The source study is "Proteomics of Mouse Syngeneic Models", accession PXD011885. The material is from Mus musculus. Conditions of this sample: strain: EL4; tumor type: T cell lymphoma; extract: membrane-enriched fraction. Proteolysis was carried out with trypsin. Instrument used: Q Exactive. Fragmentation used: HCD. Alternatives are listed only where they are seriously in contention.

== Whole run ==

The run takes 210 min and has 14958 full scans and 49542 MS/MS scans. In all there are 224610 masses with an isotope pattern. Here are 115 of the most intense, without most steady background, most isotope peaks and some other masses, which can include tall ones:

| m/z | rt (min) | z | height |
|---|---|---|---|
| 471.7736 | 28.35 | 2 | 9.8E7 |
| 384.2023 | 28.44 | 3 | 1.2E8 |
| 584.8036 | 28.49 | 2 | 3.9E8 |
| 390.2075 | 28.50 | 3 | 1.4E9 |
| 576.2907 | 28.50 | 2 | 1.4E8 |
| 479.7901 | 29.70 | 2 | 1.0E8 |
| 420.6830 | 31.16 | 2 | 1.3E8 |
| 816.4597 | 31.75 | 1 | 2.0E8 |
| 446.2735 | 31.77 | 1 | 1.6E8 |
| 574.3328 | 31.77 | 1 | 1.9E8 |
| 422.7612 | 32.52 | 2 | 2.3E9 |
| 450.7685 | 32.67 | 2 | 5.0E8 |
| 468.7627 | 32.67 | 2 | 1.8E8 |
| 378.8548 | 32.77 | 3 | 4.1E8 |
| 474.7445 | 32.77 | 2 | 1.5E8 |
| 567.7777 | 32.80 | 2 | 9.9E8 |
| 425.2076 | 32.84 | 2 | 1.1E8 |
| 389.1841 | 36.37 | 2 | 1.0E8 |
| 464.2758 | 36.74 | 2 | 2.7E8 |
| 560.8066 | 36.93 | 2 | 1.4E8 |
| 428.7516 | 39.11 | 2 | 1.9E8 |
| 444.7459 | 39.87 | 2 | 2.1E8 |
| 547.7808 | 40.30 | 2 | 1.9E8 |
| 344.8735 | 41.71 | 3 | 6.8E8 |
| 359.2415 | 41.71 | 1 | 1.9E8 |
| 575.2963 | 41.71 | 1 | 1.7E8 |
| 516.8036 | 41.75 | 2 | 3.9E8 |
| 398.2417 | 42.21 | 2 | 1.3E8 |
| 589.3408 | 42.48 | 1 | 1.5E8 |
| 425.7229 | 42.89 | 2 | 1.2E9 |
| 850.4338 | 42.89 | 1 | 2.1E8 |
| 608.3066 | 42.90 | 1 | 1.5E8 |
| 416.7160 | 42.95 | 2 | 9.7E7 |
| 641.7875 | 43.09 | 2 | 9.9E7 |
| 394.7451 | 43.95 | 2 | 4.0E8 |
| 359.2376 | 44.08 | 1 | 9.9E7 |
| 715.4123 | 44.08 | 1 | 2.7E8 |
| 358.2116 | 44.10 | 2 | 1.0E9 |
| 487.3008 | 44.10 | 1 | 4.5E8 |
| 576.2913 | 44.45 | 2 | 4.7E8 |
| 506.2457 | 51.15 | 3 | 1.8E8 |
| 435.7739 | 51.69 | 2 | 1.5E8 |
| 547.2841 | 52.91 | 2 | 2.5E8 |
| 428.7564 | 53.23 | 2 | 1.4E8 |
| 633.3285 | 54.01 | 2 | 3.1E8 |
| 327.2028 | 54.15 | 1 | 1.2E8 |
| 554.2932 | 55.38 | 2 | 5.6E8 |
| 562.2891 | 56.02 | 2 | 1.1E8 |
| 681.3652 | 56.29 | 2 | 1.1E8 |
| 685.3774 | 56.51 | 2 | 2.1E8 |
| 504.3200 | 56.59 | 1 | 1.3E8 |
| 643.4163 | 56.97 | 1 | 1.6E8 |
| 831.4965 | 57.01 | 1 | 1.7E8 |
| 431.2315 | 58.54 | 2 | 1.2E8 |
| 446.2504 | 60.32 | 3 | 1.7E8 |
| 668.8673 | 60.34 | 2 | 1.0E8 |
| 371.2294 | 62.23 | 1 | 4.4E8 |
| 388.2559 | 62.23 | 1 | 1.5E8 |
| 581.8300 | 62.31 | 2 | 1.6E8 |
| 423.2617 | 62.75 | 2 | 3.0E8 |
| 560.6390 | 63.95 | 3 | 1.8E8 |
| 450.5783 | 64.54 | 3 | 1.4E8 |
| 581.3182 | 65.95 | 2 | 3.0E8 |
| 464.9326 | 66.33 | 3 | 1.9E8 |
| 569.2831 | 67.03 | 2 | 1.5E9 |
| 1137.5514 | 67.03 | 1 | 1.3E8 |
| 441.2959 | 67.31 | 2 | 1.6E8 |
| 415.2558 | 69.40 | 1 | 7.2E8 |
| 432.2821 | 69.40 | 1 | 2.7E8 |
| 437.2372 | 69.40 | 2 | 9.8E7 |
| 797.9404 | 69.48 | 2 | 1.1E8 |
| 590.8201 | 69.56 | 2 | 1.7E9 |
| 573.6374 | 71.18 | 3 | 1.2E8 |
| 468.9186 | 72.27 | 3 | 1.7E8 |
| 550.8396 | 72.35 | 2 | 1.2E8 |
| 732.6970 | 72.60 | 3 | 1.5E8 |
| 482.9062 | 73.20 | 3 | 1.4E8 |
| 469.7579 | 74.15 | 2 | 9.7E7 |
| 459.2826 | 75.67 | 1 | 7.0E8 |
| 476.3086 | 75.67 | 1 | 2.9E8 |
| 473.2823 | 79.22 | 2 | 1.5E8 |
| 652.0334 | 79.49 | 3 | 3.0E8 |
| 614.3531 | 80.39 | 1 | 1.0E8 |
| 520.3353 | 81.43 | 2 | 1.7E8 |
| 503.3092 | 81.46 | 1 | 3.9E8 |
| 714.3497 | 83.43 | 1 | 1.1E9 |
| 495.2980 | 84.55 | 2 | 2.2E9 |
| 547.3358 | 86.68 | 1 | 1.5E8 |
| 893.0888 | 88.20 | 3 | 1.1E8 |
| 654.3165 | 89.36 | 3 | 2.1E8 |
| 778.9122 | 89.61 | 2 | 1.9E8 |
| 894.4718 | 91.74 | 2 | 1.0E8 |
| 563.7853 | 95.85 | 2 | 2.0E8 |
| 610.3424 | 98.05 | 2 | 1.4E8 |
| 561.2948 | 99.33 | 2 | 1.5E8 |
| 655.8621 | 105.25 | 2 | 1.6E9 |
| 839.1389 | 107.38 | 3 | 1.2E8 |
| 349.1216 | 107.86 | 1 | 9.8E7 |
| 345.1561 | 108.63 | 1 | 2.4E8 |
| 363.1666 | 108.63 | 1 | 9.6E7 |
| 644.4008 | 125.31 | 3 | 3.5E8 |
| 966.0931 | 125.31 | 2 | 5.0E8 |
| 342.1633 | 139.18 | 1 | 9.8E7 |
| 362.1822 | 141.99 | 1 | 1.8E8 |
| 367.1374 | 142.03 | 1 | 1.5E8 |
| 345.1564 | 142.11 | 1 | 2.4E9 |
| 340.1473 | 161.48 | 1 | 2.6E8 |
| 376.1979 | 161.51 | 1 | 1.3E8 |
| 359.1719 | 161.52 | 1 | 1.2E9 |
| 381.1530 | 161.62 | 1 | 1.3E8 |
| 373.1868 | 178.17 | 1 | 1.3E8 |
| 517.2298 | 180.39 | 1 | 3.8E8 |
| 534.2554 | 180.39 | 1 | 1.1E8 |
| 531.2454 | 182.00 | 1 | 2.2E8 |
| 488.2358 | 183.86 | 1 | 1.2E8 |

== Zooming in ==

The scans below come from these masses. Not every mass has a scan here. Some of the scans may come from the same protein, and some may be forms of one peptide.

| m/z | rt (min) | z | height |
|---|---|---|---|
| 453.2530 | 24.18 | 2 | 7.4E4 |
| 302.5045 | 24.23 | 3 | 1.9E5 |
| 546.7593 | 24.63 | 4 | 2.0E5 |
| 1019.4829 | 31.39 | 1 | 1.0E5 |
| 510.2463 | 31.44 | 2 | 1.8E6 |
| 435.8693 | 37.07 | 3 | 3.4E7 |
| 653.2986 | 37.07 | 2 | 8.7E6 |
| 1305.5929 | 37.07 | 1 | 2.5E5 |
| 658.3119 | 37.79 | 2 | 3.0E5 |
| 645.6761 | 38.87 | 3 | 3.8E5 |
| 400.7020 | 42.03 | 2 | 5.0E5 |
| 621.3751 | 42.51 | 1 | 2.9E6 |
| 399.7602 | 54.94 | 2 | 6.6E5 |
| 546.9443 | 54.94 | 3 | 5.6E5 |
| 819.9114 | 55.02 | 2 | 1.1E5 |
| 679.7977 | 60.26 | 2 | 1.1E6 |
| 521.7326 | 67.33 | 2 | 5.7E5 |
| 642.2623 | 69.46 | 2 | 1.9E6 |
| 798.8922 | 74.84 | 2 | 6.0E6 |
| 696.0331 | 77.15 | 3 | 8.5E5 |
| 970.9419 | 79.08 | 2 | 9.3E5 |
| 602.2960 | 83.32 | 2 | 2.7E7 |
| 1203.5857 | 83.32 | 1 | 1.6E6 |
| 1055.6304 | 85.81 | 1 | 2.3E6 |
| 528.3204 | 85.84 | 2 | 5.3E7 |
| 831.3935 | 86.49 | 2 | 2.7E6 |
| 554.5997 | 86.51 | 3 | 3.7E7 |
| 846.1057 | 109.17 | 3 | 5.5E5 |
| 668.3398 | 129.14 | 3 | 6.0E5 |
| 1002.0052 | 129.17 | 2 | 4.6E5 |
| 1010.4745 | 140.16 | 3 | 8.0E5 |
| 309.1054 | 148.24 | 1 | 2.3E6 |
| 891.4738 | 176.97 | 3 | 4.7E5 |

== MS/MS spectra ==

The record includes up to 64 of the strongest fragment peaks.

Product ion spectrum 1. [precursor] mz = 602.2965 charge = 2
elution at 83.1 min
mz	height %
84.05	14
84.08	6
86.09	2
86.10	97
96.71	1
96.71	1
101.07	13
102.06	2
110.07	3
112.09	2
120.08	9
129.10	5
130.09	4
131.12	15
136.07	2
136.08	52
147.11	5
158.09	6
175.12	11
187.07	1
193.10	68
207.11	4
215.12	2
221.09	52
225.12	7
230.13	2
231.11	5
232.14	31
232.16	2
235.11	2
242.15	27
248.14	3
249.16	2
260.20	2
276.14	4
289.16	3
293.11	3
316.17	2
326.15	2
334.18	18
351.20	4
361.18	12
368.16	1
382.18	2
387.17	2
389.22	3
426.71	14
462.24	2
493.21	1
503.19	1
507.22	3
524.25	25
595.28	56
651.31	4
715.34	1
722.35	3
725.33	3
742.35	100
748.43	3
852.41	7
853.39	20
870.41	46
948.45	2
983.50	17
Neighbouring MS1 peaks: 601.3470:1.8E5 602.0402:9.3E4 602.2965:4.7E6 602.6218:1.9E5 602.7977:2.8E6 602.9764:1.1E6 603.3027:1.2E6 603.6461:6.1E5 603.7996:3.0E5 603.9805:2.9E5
Rank 1: GYLQFAYEGR
Match confidence: high
Could also be: none found
Assignments:
- y6, 742.35
- L/I immonium, 86.10
- a2, 193.10
- y5, 595.28
- b2, 221.09
- Y immonium, 136.08
- y7, 870.41
- y2, 232.14
- int. LQ, 242.15
- y4, 524.25
- y7-NH3, 853.39
- b3, 334.18
- y8, 983.50
- y7-H2O^2, 426.71
- E-H2O immonium, 84.05
- Q immonium, 101.07
- y3, 361.18
- y1, 175.12
- F immonium, 120.08
- y7-H2O, 852.41
- y1-NH3, 158.09
- int. QF, 276.14
- int. AY-CO, 207.11
- int. YE, 293.11
- y4-NH3, 507.22
- y6-NH3, 725.33
- int. LQF, 389.22
- int. QF-CO, 248.14
- int. AY, 235.11
- y2-NH3, 215.12
- R-NH3 immonium, 112.09
- E immonium, 102.06
- b4, 462.24
- b3-H2O, 316.17
- int. FAY, 382.18
- int. EG, 187.07

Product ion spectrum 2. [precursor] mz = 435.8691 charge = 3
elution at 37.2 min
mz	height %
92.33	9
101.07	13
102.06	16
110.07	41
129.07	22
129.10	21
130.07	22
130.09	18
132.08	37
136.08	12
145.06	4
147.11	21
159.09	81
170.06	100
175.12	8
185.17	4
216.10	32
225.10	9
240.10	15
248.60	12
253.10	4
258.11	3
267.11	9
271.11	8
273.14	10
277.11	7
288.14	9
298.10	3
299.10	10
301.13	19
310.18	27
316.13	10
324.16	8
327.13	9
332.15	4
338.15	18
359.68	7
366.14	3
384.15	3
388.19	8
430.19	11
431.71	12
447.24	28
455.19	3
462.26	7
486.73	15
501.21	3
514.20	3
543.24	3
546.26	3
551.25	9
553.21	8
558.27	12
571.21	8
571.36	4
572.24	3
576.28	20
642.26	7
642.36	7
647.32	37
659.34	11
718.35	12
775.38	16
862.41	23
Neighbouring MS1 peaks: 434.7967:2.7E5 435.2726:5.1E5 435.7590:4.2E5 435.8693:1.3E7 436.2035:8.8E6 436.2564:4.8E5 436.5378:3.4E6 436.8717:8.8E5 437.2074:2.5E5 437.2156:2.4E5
Rank 1: WEQSGAAEHYK
Match confidence: high
Could also be: none found
Assignments:
- W immonium, 159.09
- H immonium, 110.07
- y5, 647.32
- y3, 447.24
- y2, 310.18
- y8, 862.41
- int. GA, 129.07
- y1-H2O, 129.10
- y1, 147.11
- y4, 576.28
- int. HY, 301.13
- y1-NH3, 130.09
- int. AEH, 338.15
- y7, 775.38
- E immonium, 102.06
- y9-H2O^2, 486.73
- int. EQ-H2O, 240.10
- Q immonium, 101.07
- y6, 718.35
- y8^2, 431.71
- Y immonium, 136.08
- y4-H2O, 558.27
- p-NH3^3, 430.19
- int. HY-CO, 273.14
- b2, 316.13
- a2, 288.14
- int. EH, 267.11
- y10-H2O^2, 551.25
- y5^2, 324.16
- y7^2, 388.19
- b6-NH3, 642.26
- y6^2, 359.68
- int. SG, 145.06
- int. EQ, 258.11
- int. AEHY, 501.21
- b4-NH3, 514.20

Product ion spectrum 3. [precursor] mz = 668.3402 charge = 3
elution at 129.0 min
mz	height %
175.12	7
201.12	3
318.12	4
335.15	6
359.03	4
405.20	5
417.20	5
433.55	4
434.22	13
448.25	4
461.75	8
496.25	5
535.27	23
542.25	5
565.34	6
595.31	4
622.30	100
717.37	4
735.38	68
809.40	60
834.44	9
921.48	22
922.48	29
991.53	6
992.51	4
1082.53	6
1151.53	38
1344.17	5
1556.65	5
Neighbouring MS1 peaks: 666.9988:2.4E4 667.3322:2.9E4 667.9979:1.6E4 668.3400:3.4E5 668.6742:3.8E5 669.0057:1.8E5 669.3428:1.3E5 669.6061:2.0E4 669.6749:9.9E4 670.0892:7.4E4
Rank 1: VPAPSIEDIC[Carbamidomethyl]SVLSTVC[Carbamidomethyl]R
Match confidence: high
Could also be: none found
Assignments:
- y5, 622.30
- y6, 735.38
- b8, 809.40
- b11-H2O, 1151.53
- b9, 922.48
- y4, 535.27
- y8, 921.48
- y3, 434.22
- y7, 834.44
- y1, 175.12
- b6, 565.34
- b10, 1082.53
- y2, 335.15
- int. PSIED, 542.25
- y3-NH3, 417.20
- int. PAPSIE, 595.31
- y6-H2O, 717.37
- y2-NH3, 318.12
- int. SI, 201.12

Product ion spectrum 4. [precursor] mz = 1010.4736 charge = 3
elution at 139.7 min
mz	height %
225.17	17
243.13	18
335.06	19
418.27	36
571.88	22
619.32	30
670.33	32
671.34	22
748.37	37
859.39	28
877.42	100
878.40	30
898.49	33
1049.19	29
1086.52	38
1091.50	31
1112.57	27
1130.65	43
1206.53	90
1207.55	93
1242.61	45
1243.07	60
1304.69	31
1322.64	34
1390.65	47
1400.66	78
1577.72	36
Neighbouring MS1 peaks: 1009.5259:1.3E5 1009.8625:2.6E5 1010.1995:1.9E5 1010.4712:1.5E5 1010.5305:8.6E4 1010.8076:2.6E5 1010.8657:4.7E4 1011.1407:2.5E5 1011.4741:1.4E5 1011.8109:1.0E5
Rank 1: TEWEALELTDHQWALDDVEEELMAR
Match confidence: fairly high
Could also be: none found
Assignments:
- y7, 877.42
- y10, 1206.53
- y12, 1390.65
- y6, 748.37
- y9, 1091.50
- y5, 619.32
- b7, 859.39

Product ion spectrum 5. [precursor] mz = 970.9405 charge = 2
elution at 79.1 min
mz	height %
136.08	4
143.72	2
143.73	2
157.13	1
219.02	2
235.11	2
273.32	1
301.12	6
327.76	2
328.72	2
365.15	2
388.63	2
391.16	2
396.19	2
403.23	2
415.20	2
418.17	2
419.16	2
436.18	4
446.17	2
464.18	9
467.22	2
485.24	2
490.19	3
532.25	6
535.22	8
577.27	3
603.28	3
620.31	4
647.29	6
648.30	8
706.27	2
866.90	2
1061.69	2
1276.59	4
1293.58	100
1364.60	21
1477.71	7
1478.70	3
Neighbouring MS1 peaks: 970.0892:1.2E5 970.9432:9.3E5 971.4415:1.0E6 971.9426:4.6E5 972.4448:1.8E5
Rank 1: GGDYALAPGSQSSEMSLRD
Match confidence: low
Could also be: none found
Assignments:
- y12, 1293.58
- y13, 1364.60
- b5, 464.18
- b7, 648.30
- y14, 1477.71
- y12^2, 647.29
- Y immonium, 136.08
- a5, 436.18
- b6, 577.27
- int. YA, 235.11
- y3, 403.23
- b5-H2O, 446.17

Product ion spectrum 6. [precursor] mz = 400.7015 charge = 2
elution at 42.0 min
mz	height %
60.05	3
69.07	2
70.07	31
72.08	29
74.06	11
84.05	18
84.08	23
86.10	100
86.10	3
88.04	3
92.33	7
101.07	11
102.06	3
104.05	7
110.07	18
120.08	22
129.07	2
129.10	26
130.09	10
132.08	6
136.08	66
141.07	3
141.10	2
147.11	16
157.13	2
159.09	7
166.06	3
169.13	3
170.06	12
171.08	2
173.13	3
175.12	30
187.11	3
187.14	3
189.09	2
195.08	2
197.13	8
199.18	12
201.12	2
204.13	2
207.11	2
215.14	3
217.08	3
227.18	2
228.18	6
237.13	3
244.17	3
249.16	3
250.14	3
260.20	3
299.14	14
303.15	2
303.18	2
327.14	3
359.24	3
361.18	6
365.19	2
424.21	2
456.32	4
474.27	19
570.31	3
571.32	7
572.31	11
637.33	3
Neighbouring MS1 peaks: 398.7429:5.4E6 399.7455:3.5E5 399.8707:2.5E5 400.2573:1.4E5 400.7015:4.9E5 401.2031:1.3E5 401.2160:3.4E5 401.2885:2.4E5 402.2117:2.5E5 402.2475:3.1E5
Rank 1: unidentified

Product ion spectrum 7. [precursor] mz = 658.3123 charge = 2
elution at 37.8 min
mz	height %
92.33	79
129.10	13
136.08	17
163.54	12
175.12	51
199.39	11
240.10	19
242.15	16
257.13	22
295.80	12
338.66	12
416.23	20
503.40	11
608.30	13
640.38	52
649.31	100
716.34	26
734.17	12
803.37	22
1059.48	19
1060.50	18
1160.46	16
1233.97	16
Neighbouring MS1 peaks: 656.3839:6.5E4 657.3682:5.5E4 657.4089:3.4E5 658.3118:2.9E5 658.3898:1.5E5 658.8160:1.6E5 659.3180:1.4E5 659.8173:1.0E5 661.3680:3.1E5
Rank 1: QQQQSGGWGSPR
Match confidence: fairly high
Could also be: none found
Assignments:
- p-H2O^2, 649.31
- y1, 175.12
- y7, 716.34
- y8, 803.37
- b2, 257.13
- y4, 416.23
- b2-NH3, 240.10
- y10, 1059.48

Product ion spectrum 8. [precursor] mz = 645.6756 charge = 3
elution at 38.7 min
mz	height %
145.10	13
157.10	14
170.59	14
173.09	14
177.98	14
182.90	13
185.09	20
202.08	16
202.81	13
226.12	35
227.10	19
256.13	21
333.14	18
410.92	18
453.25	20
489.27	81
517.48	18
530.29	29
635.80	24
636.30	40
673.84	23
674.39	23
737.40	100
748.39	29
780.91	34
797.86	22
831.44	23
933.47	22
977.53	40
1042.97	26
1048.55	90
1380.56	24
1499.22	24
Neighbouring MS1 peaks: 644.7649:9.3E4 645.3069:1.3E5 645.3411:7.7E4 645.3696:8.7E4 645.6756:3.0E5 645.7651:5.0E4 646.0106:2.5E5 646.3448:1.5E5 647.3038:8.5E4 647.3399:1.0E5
Rank 1: ATTTSPQTVATTTGKPSASK
Match confidence: fairly high
Could also be: none found
Assignments:
- y15^2, 737.40
- y11, 1048.55
- y5, 489.27
- y10, 977.53
- int. PQ, 226.12
- y16^2, 780.91
- y7, 674.39
- y17^2, 831.44
- b3-H2O, 256.13
- int. SP, 185.09
- int. SP-CO, 157.10
- b2, 173.09
- a2, 145.10

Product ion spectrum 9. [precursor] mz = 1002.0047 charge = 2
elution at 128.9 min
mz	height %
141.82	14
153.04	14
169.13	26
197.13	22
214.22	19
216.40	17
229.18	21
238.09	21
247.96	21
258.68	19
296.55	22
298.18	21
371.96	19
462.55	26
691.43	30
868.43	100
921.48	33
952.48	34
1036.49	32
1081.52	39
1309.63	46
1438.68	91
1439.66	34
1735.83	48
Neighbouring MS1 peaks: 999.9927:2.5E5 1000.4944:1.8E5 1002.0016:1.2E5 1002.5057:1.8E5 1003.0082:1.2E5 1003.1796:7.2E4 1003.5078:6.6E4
Rank 1: VPAPSIEDIC[Carbamidomethyl]SVLSTVC[Carbamidomethyl]R
Match confidence: fairly high
Could also be: none found
Assignments:
- y15^2, 868.43
- y12, 1438.68
- y15, 1735.83
- y11, 1309.63
- y9, 1081.52
- y17^2, 952.48
- y8, 921.48
- a2, 169.13
- b2, 197.13
- int. PSI, 298.18

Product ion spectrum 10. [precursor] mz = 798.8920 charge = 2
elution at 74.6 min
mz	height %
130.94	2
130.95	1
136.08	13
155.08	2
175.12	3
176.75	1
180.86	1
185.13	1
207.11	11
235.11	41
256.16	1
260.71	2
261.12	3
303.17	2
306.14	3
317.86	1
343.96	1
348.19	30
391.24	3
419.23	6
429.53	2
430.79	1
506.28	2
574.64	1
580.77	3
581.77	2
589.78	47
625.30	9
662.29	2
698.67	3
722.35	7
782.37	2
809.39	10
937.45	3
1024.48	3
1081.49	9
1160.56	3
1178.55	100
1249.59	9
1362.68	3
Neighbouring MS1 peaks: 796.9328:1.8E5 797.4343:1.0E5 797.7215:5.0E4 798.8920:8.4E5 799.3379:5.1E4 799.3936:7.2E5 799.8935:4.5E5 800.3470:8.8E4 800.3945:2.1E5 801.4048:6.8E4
Rank 1: YALAPGSQSSEMSLR
Match confidence: high
Could also be: none found
Assignments:
- y11, 1178.55
- y11^2, 589.78
- b2, 235.11
- b3, 348.19
- Y immonium, 136.08
- a2, 207.11
- y7, 809.39
- y12, 1249.59
- y10, 1081.49
- y12^2, 625.30
- y6, 722.35
- b4, 419.23
- y13, 1362.68
- y1, 175.12
- a4, 391.24
- y9, 1024.48
- y11-H2O^2, 580.77
- y4, 506.28
- int. PG, 155.08
- int. ALA, 256.16
- int. AL, 185.13

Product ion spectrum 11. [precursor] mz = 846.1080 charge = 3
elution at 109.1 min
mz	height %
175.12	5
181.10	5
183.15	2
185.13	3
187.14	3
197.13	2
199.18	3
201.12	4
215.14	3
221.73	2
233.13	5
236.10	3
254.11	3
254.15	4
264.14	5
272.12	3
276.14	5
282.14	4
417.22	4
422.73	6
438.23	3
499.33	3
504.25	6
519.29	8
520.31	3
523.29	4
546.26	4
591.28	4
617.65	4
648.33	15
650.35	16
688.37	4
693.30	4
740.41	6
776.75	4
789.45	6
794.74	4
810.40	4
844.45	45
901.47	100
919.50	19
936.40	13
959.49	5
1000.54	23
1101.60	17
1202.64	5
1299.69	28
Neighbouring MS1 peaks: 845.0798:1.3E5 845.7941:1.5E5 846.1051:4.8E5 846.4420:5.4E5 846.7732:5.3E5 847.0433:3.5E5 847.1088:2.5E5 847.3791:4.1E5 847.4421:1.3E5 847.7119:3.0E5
Rank 1: LASFSLSPSSPYPTTVGPVESSGLR
Match confidence: fairly high
Could also be: none found
Assignments:
- y9, 901.47
- y8, 844.45
- y13, 1299.69
- y10, 1000.54
- y11, 1101.60
- y13^2, 650.35
- y6, 648.33
- y5, 519.29
- y8^2, 422.73
- y12, 1202.64
- y1, 175.12
- y19^2, 959.49
- int. SL, 201.12
- b3-H2O, 254.15
- b7-H2O, 688.37
- int. SPS, 272.12
- int. SPS-H2O, 254.11
- b2, 185.13
- int. PV, 197.13

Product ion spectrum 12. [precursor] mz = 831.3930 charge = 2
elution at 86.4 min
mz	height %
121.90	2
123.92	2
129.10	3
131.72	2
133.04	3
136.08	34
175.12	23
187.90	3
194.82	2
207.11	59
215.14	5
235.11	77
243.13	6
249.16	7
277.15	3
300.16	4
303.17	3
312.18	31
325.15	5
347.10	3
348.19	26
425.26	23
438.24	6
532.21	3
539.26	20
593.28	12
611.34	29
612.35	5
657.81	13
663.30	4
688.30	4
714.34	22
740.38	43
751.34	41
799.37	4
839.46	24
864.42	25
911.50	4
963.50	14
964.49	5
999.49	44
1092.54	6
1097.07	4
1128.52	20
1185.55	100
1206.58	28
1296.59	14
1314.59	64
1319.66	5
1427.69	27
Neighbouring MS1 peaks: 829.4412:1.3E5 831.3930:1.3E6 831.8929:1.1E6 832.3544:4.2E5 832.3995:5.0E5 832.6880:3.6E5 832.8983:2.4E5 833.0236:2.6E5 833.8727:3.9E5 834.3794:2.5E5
Rank 1: AYLEGEC[Carbamidomethyl]VEWLHR
Match confidence: high
Could also be: none found
Assignments:
- y9, 1185.55
- b2, 235.11
- y10, 1314.59
- a2, 207.11
- y7, 999.49
- y5, 740.38
- Y immonium, 136.08
- y2, 312.18
- y4, 611.34
- y11, 1427.69
- b3, 348.19
- y6, 839.46
- y1, 175.12
- y3, 425.26
- y11^2, 714.34
- y8, 1128.52
- y10-H2O, 1296.59
- y10^2, 657.81
- y9^2, 593.28
- int. YL-CO, 249.16
- int. LE, 243.13
- int. LE-CO, 215.14
- b6, 663.30
- int. LEG, 300.16
- int. GEC[Carbamidomethyl], 347.10
- int. YL, 277.15
- C(cam) immonium, 133.04

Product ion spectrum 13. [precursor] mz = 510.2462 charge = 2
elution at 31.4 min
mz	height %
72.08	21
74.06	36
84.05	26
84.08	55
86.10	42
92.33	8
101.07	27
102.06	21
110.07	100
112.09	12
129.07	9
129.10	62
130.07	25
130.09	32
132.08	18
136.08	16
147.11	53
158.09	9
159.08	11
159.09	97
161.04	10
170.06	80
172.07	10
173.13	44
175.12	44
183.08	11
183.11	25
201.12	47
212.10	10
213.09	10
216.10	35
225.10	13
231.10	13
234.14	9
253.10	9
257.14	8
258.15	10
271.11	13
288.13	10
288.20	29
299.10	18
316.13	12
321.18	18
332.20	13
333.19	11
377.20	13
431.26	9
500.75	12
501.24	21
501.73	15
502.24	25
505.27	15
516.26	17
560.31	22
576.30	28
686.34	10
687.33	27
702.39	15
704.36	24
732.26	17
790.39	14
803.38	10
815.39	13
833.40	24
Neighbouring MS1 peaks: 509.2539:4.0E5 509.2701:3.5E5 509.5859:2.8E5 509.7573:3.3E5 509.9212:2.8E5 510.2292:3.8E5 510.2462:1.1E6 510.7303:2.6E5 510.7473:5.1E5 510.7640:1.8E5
Rank 1: WEQAGATEK
Match confidence: high
Could also be: none found
Assignments:
- W immonium, 159.09
- y1-H2O, 129.10
- K-NH3 immonium, 84.08
- y1, 147.11
- T immonium, 74.06
- y1-NH3, 130.09
- y6, 576.30
- Q immonium, 101.07
- y7-NH3, 687.33
- E-H2O immonium, 84.05
- y8, 833.40
- y7, 704.36
- p-H2O^2, 501.24
- E immonium, 102.06
- p-NH3^2, 501.73
- y8-H2O, 815.39
- y3, 377.20
- b2, 316.13
- y7-H2O, 686.34
- y2-H2O, 258.15
- a2, 288.13

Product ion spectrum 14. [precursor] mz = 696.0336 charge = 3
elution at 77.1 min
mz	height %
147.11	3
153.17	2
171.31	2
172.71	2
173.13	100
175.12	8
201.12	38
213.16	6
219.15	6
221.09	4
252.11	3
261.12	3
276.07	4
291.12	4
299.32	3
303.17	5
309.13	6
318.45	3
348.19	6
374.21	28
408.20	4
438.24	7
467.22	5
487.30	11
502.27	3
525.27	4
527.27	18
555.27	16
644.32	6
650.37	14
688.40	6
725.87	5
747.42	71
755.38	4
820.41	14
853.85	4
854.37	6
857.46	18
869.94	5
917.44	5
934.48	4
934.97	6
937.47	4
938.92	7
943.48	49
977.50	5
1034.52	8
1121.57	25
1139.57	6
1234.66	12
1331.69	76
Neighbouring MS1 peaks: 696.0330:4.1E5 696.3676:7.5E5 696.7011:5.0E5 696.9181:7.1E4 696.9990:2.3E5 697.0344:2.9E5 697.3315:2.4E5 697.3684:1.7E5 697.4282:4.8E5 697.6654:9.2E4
Rank 1: TVFVGNHPISGTEPYIAQR
Match confidence: high
Could also be: none found
Assignments:
- a2, 173.13
- y12, 1331.69
- y6, 747.42
- y17^2, 943.48
- b2, 201.12
- y3, 374.21
- y10, 1121.57
- y5, 650.37
- y15^2, 820.41
- y11, 1234.66
- y4, 487.30
- y1, 175.12
- y9, 1034.52
- b3, 348.19
- y17-NH3^2, 934.97
- y8, 977.50
- y13-H2O^2, 725.87
- y16^2, 869.94
- y2, 303.17
- y17-H2O^2, 934.48
- b7, 755.38
- int. PY, 261.12
- int. NH, 252.11

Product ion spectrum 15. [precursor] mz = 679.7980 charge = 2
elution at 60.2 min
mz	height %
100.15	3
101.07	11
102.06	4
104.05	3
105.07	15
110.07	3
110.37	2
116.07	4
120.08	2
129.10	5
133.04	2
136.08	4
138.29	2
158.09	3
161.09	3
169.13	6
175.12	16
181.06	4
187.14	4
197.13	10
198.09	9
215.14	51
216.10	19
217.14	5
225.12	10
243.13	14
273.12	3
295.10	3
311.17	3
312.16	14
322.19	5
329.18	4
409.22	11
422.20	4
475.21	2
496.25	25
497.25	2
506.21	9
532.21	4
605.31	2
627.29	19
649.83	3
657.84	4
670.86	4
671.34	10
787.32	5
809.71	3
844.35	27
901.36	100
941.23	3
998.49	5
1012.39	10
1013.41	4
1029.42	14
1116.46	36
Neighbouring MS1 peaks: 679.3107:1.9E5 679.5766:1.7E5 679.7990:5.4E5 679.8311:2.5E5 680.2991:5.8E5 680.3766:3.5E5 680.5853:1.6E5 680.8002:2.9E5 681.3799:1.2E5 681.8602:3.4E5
Rank 1: ELSQGGC[Carbamidomethyl]MSSFR
Match confidence: high
Could also be: none found
Assignments:
- y8, 901.36
- a2, 215.14
- y10, 1116.46
- y7, 844.35
- y4, 496.25
- y5, 627.29
- int. SQ, 216.10
- y1, 175.12
- b2, 243.13
- y9, 1029.42
- b3-H2O, 312.16
- Q immonium, 101.07
- y3, 409.22
- b2-H2O, 225.12
- y9-NH3, 1012.39
- int. SQ-H2O, 198.09
- y9-H2O^2, 506.21
- y6, 787.32
- y2, 322.19
- a1, 102.06
- int. LSQ, 329.18
- int. SQG, 273.12
- int. LSQ-H2O, 311.17
- y1-NH3, 158.09
- M immonium, 104.05
- C(cam) immonium, 133.04
- F immonium, 120.08

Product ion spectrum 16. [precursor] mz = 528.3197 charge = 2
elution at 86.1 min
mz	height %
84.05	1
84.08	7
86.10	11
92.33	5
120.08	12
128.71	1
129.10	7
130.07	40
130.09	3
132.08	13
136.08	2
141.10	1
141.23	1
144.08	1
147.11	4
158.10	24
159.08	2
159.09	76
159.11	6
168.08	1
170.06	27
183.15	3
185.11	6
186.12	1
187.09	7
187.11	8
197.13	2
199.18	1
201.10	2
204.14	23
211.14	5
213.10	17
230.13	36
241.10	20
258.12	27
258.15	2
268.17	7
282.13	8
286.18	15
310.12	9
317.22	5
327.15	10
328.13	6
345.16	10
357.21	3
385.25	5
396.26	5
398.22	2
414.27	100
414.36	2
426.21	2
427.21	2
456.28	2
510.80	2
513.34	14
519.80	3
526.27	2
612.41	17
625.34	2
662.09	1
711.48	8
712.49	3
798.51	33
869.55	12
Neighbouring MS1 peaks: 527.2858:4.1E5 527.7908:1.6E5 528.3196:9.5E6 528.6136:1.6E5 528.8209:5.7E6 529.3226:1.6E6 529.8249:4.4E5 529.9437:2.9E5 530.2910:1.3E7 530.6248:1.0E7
Rank 1: WASVVVPLGK
Match confidence: high
Could also be: none found
Assignments:
- y4, 414.27
- W immonium, 159.09
- a2, 230.13
- y8, 798.51
- b2, 258.12
- y2, 204.14
- y6, 612.41
- int. SVV, 286.18
- y5, 513.34
- y9, 869.55
- L/I immonium, 86.10
- b3-H2O, 327.15
- b3, 345.16
- y7, 711.48
- y2-NH3, 187.11
- int. PLG, 268.17
- y1-H2O, 129.10
- K-NH3 immonium, 84.08
- y4-H2O, 396.26
- int. PL, 211.14
- int. SVVV, 385.25
- y3, 317.22
- y1, 147.11
- int. PL-CO, 183.15
- p-NH3^2, 519.80
- int. ASVV, 357.21
- y1-NH3, 130.09
- int. ASV, 258.15
- b4-H2O, 426.21
- int. VP, 197.13
- y2-H2O, 186.12

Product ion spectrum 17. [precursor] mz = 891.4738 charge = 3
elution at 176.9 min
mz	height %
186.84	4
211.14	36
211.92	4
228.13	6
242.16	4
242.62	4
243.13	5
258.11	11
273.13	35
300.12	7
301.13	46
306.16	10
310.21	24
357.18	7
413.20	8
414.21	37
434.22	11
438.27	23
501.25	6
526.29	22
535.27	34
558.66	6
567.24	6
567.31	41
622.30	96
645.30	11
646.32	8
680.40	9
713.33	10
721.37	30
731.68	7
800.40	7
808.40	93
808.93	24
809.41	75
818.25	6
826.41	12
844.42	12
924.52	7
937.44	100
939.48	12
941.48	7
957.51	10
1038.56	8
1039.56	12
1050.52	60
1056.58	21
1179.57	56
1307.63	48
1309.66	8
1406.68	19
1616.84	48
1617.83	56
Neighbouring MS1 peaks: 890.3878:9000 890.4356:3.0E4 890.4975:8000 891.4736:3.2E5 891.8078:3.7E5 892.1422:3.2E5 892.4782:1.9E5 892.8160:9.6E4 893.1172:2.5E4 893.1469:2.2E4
Rank 1: NWISETILVPLVQEIESVSTQMR
Match confidence: high
Could also be: none found
Assignments:
- y8, 937.44
- y5, 622.30
- y7, 808.40
- y9, 1050.52
- y10, 1179.57
- y14, 1616.84
- y11, 1307.63
- b2, 301.13
- int. PLVQE, 567.31
- b3, 414.21
- int. PL, 211.14
- a2, 273.13
- y4, 535.27
- y6, 721.37
- y14^2, 808.93
- int. LVP, 310.21
- int. PLVQ, 438.27
- b9, 1056.58
- y12, 1406.68
- b8-H2O, 939.48
- b7, 844.42
- b7-H2O, 826.41
- b9-NH3, 1039.56
- y11-H2O^2, 645.30
- y3, 434.22
- int. QE, 258.11
- y2, 306.16
- b6-H2O, 713.33
- b8, 957.51
- int. PLVQEI, 680.40
- b9-H2O, 1038.56
- int. VQE, 357.18
- y14-NH3^2, 800.40
- int. VQ, 228.13
- b4, 501.25
- int. EI, 243.13

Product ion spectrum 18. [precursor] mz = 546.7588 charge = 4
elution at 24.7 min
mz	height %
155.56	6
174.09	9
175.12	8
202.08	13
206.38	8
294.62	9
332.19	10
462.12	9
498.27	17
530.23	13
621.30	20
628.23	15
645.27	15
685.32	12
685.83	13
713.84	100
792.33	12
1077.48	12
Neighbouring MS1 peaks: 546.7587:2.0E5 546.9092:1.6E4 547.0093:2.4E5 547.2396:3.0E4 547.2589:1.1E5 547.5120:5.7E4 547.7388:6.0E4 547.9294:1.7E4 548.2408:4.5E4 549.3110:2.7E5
Rank 1: NSGSNQGLGGASGSHTHTTTANK
Match confidence: fairly high
Could also be: none found
Assignments:
- y15^2, 713.84
- y12^2, 621.30
- b7, 645.27
- b7-NH3, 628.23
- y14^2 M+1, 685.83
- b2, 202.08
- y14^2, 685.32
- y3, 332.19
- a2, 174.09

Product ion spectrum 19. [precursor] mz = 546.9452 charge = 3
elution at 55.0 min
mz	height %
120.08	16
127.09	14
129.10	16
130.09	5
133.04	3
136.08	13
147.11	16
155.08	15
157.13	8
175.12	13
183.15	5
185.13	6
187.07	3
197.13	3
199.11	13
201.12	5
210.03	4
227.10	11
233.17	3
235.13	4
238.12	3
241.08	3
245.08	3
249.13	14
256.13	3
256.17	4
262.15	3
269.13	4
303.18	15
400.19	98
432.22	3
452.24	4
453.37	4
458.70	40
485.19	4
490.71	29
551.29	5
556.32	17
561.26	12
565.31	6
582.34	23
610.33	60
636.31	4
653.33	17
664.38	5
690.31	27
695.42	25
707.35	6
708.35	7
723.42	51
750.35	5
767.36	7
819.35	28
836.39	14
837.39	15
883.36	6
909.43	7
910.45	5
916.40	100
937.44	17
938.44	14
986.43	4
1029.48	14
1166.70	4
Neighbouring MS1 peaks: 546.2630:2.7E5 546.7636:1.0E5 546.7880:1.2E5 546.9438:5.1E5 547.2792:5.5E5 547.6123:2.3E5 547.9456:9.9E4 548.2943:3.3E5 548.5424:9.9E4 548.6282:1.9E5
Rank 1: RENPLLPEEEEQR
Match confidence: high
Could also be: none found
Assignments:
- y7, 916.40
- b3, 400.19
- b5, 610.33
- b6, 723.42
- y7^2, 458.70
- y6, 819.35
- y5, 690.31
- a6, 695.42
- a5, 582.34
- y2, 303.18
- b4^2, 249.13
- y8, 1029.48
- y1, 175.12
- int. PE-CO, 199.11
- y4, 561.26
- int. PE, 227.10
- b2-NH3, 269.13
- int. PEEE, 485.19
- y3, 432.22

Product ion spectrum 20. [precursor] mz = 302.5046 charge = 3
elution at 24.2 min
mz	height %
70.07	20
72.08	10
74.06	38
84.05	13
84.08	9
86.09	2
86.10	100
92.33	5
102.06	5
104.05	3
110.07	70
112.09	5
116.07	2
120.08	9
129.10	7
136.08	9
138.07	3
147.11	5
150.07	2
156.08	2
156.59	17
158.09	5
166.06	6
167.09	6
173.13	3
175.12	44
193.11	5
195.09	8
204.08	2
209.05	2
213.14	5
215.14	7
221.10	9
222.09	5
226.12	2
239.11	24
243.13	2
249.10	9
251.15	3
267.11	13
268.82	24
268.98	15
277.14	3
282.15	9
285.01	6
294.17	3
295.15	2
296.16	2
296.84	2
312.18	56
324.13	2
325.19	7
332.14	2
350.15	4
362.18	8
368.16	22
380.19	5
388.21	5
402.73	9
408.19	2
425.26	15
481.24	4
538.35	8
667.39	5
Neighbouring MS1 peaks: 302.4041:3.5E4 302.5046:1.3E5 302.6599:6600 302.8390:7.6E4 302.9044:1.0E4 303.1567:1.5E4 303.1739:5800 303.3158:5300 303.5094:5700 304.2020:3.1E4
Rank 1: THELLHR
Match confidence: high
Could also be: none found
Assignments:
- L/I immonium, 86.10
- H immonium, 110.07
- y2, 312.18
- y1, 175.12
- a1, 74.06
- b2, 239.11
- y6^3, 268.82
- b3, 368.16
- y2^2, 156.59
- y3, 425.26
- int. HE, 267.11
- E-H2O immonium, 84.05
- b2-H2O, 221.10
- int. HE-H2O, 249.10
- y6^2, 402.73
- y4, 538.35
- int. HEL-H2O, 362.18
- int. EL-CO, 215.14
- y5-H2O^2, 325.19
- y3^2, 213.14
- R-NH3 immonium, 112.09
- E immonium, 102.06
- int. HEL, 380.19
- y1-NH3, 158.09
- y5, 667.39
- b4, 481.24
- b3-H2O, 350.15
- y2-H2O, 294.17
- int. LH, 251.15
- y2-NH3, 295.15
- int. EL, 243.13

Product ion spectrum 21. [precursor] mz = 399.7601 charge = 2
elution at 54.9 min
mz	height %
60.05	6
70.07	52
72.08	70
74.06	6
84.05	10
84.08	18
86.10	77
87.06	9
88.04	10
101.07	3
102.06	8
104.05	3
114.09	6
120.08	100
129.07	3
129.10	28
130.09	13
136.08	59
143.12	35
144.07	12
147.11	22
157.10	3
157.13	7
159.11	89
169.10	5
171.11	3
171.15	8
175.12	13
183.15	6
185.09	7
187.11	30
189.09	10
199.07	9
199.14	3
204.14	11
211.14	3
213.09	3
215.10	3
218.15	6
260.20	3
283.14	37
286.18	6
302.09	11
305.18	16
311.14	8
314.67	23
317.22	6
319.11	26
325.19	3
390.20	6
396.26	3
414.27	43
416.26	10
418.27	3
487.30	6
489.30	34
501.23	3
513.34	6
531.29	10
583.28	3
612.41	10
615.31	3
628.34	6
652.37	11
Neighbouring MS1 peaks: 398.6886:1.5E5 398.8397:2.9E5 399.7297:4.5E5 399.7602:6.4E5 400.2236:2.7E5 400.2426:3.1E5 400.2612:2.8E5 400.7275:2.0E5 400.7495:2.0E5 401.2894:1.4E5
Relative to scan 16, this peptide measures about 257.12 Da lighter. The peaks in common include scan 16's y1, y2, y3, y4, y5 and y6.
Rank 1: SVVVPLGK
Match confidence: high
Could also be: none found
Assignments:
- a2, 159.11
- L/I immonium, 86.10
- V immonium, 72.08
- P immonium, 70.07
- y4, 414.27
- int. LG-CO, 143.12
- b2, 187.11
- y1-H2O, 129.10
- y1, 147.11
- K-NH3 immonium, 84.08
- y1-NH3, 130.09
- y2, 204.14
- y6, 612.41
- int. VV-CO, 171.15
- int. PL-CO, 183.15
- b3, 286.18
- a1, 60.05
- y5, 513.34
- y3, 317.22
- b2-H2O, 169.10
- int. VV, 199.14
- int. PL, 211.14
- y4-H2O, 396.26
- int. LG, 171.11

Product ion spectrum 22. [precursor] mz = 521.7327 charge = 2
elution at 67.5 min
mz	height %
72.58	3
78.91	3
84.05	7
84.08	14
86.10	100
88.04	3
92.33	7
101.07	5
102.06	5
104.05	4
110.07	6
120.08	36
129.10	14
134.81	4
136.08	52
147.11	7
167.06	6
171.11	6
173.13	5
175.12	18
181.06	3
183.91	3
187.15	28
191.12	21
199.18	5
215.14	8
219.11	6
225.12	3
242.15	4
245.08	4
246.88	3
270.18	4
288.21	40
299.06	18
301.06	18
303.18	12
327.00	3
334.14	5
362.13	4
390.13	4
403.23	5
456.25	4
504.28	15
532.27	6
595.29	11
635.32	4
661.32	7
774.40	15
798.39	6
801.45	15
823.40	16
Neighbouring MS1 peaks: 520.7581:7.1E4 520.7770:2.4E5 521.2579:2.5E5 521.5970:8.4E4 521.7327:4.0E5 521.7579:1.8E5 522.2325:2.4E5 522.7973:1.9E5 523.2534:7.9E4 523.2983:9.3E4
Rank 1: EDYMTDLR
Match confidence: high
Could also be: none found
Assignments:
- L/I immonium, 86.10
- Y immonium, 136.08
- y2, 288.21
- y1, 175.12
- y4, 504.28
- E-H2O immonium, 84.05
- y6, 798.39
- y3, 403.23
- a1, 102.06
- y5, 635.32
- b2, 245.08
- b3-H2O, 390.13
- M immonium, 104.05
- D immonium, 88.04

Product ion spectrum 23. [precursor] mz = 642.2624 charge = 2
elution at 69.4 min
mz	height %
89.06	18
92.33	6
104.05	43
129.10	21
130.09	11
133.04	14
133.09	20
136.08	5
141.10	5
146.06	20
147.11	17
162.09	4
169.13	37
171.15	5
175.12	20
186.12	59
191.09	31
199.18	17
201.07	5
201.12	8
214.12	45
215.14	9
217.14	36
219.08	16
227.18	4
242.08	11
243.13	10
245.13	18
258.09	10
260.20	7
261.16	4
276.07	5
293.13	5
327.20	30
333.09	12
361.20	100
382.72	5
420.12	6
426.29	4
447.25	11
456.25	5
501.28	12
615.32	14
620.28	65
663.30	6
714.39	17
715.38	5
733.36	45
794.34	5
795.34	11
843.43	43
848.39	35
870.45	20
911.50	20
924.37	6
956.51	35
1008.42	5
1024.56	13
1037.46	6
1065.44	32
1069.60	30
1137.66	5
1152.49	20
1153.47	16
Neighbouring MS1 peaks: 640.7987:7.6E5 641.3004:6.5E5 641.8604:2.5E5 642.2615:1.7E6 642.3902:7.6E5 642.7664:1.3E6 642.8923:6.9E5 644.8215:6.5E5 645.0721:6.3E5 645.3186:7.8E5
Rank 1: MSGC[Carbamidomethyl]DLGSDWR
Match confidence: high
Could also be: none found
Assignments:
- y2, 361.20
- y5, 620.28
- y6, 733.36
- M immonium, 104.05
- y7, 848.39
- y9, 1065.44
- a2, 191.09
- y1, 175.12
- b2, 219.08
- C(cam) immonium, 133.04
- int. GC[Carbamidomethyl]D, 333.09
- b3-H2O, 258.09
- int. SGC[Carbamidomethyl]D, 420.12
- y8, 1008.42
- b2-H2O, 201.07

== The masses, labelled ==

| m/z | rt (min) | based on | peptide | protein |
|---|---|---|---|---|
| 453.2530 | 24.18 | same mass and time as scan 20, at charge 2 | THELLHR | Ap3b1 |
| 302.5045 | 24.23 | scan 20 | THELLHR | Ap3b1 |
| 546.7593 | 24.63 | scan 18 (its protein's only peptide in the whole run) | NSGSNQGLGGASGSHTHTTTANK | Sh3bp1 (rests on one peptide) |
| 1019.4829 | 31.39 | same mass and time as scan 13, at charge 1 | WEQAGATEK | a variant or close relative of H2-D1 |
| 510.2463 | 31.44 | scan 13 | WEQAGATEK | a variant or close relative of H2-D1 |
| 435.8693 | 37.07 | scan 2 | WEQSGAAEHYK | H2-D1 |
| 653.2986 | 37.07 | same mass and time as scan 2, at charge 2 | WEQSGAAEHYK | H2-D1 |
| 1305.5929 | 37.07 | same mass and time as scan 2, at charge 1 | WEQSGAAEHYK | H2-D1 |
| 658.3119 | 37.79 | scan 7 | QQQQSGGWGSPR | Lrch4 |
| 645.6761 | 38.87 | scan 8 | ATTTSPQTVATTTGKPSASK | Znf280c |
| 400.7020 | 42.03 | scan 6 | no label | - |
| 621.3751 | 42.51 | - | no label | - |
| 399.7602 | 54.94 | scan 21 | SVVVPLGK | H2-D1 (or a close relative) |
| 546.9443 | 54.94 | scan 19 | RENPLLPEEEEQR | Eif4g2 |
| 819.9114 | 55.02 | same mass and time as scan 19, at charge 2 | RENPLLPEEEEQR | Eif4g2 |
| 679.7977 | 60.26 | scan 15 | ELSQGGC[Carbamidomethyl]MSSFR | Tmem209 |
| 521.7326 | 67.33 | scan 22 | EDYMTDLR | Tmem209 |
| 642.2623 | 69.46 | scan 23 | MSGC[Carbamidomethyl]DLGSDWR | H2-D1 |
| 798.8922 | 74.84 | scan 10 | YALAPGSQSSEMSLR | H2-D1 (or a close relative) |
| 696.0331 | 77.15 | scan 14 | TVFVGNHPISGTEPYIAQR | Atp11c |
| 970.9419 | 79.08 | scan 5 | GGDYALAPGSQSSEMSLRD (uncertain) | H2-D1 (or a close relative), if the peptide is right |
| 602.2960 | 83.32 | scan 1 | GYLQFAYEGR | H2-D1 (or a close relative) |
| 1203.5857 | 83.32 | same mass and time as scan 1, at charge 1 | GYLQFAYEGR | H2-D1 (or a close relative) |
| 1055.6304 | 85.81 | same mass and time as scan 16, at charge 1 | WASVVVPLGK | H2-D1 (or a close relative) |
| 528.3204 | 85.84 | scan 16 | WASVVVPLGK | H2-D1 (or a close relative) |
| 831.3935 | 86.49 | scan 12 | AYLEGEC[Carbamidomethyl]VEWLHR | H2-D1 (or a close relative) |
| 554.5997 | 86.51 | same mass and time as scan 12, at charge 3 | AYLEGEC[Carbamidomethyl]VEWLHR | H2-D1 (or a close relative) |
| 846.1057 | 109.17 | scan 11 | LASFSLSPSSPYPTTVGPVESSGLR | Tmem209 |
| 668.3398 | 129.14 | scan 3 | VPAPSIEDIC[Carbamidomethyl]SVLSTVC[Carbamidomethyl]R | Rfc3 |
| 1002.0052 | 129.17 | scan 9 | VPAPSIEDIC[Carbamidomethyl]SVLSTVC[Carbamidomethyl]R | Rfc3 |
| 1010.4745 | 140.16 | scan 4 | TEWEALELTDHQWALDDVEEELMAR | Emc3 |
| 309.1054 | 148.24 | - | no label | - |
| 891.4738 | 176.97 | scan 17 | NWISETILVPLVQEIESVSTQMR | Tmem209 |

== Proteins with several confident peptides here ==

- Scans 1, 2, 10, 12, 13, 16, 21 and 23: 8 peptides of H-2 class I histocompatibility antigen, D-B alpha chain (H2-D1, P01899) or of its close relatives. Scan 5 may belong here too.
- Scans 11, 15, 17 and 22: 4 peptides of Transmembrane protein 209 (Tmem209, Q8BRG8). These scans cover residues 192-216, 233-240, 341-363 and 416-427 of its 561 residues.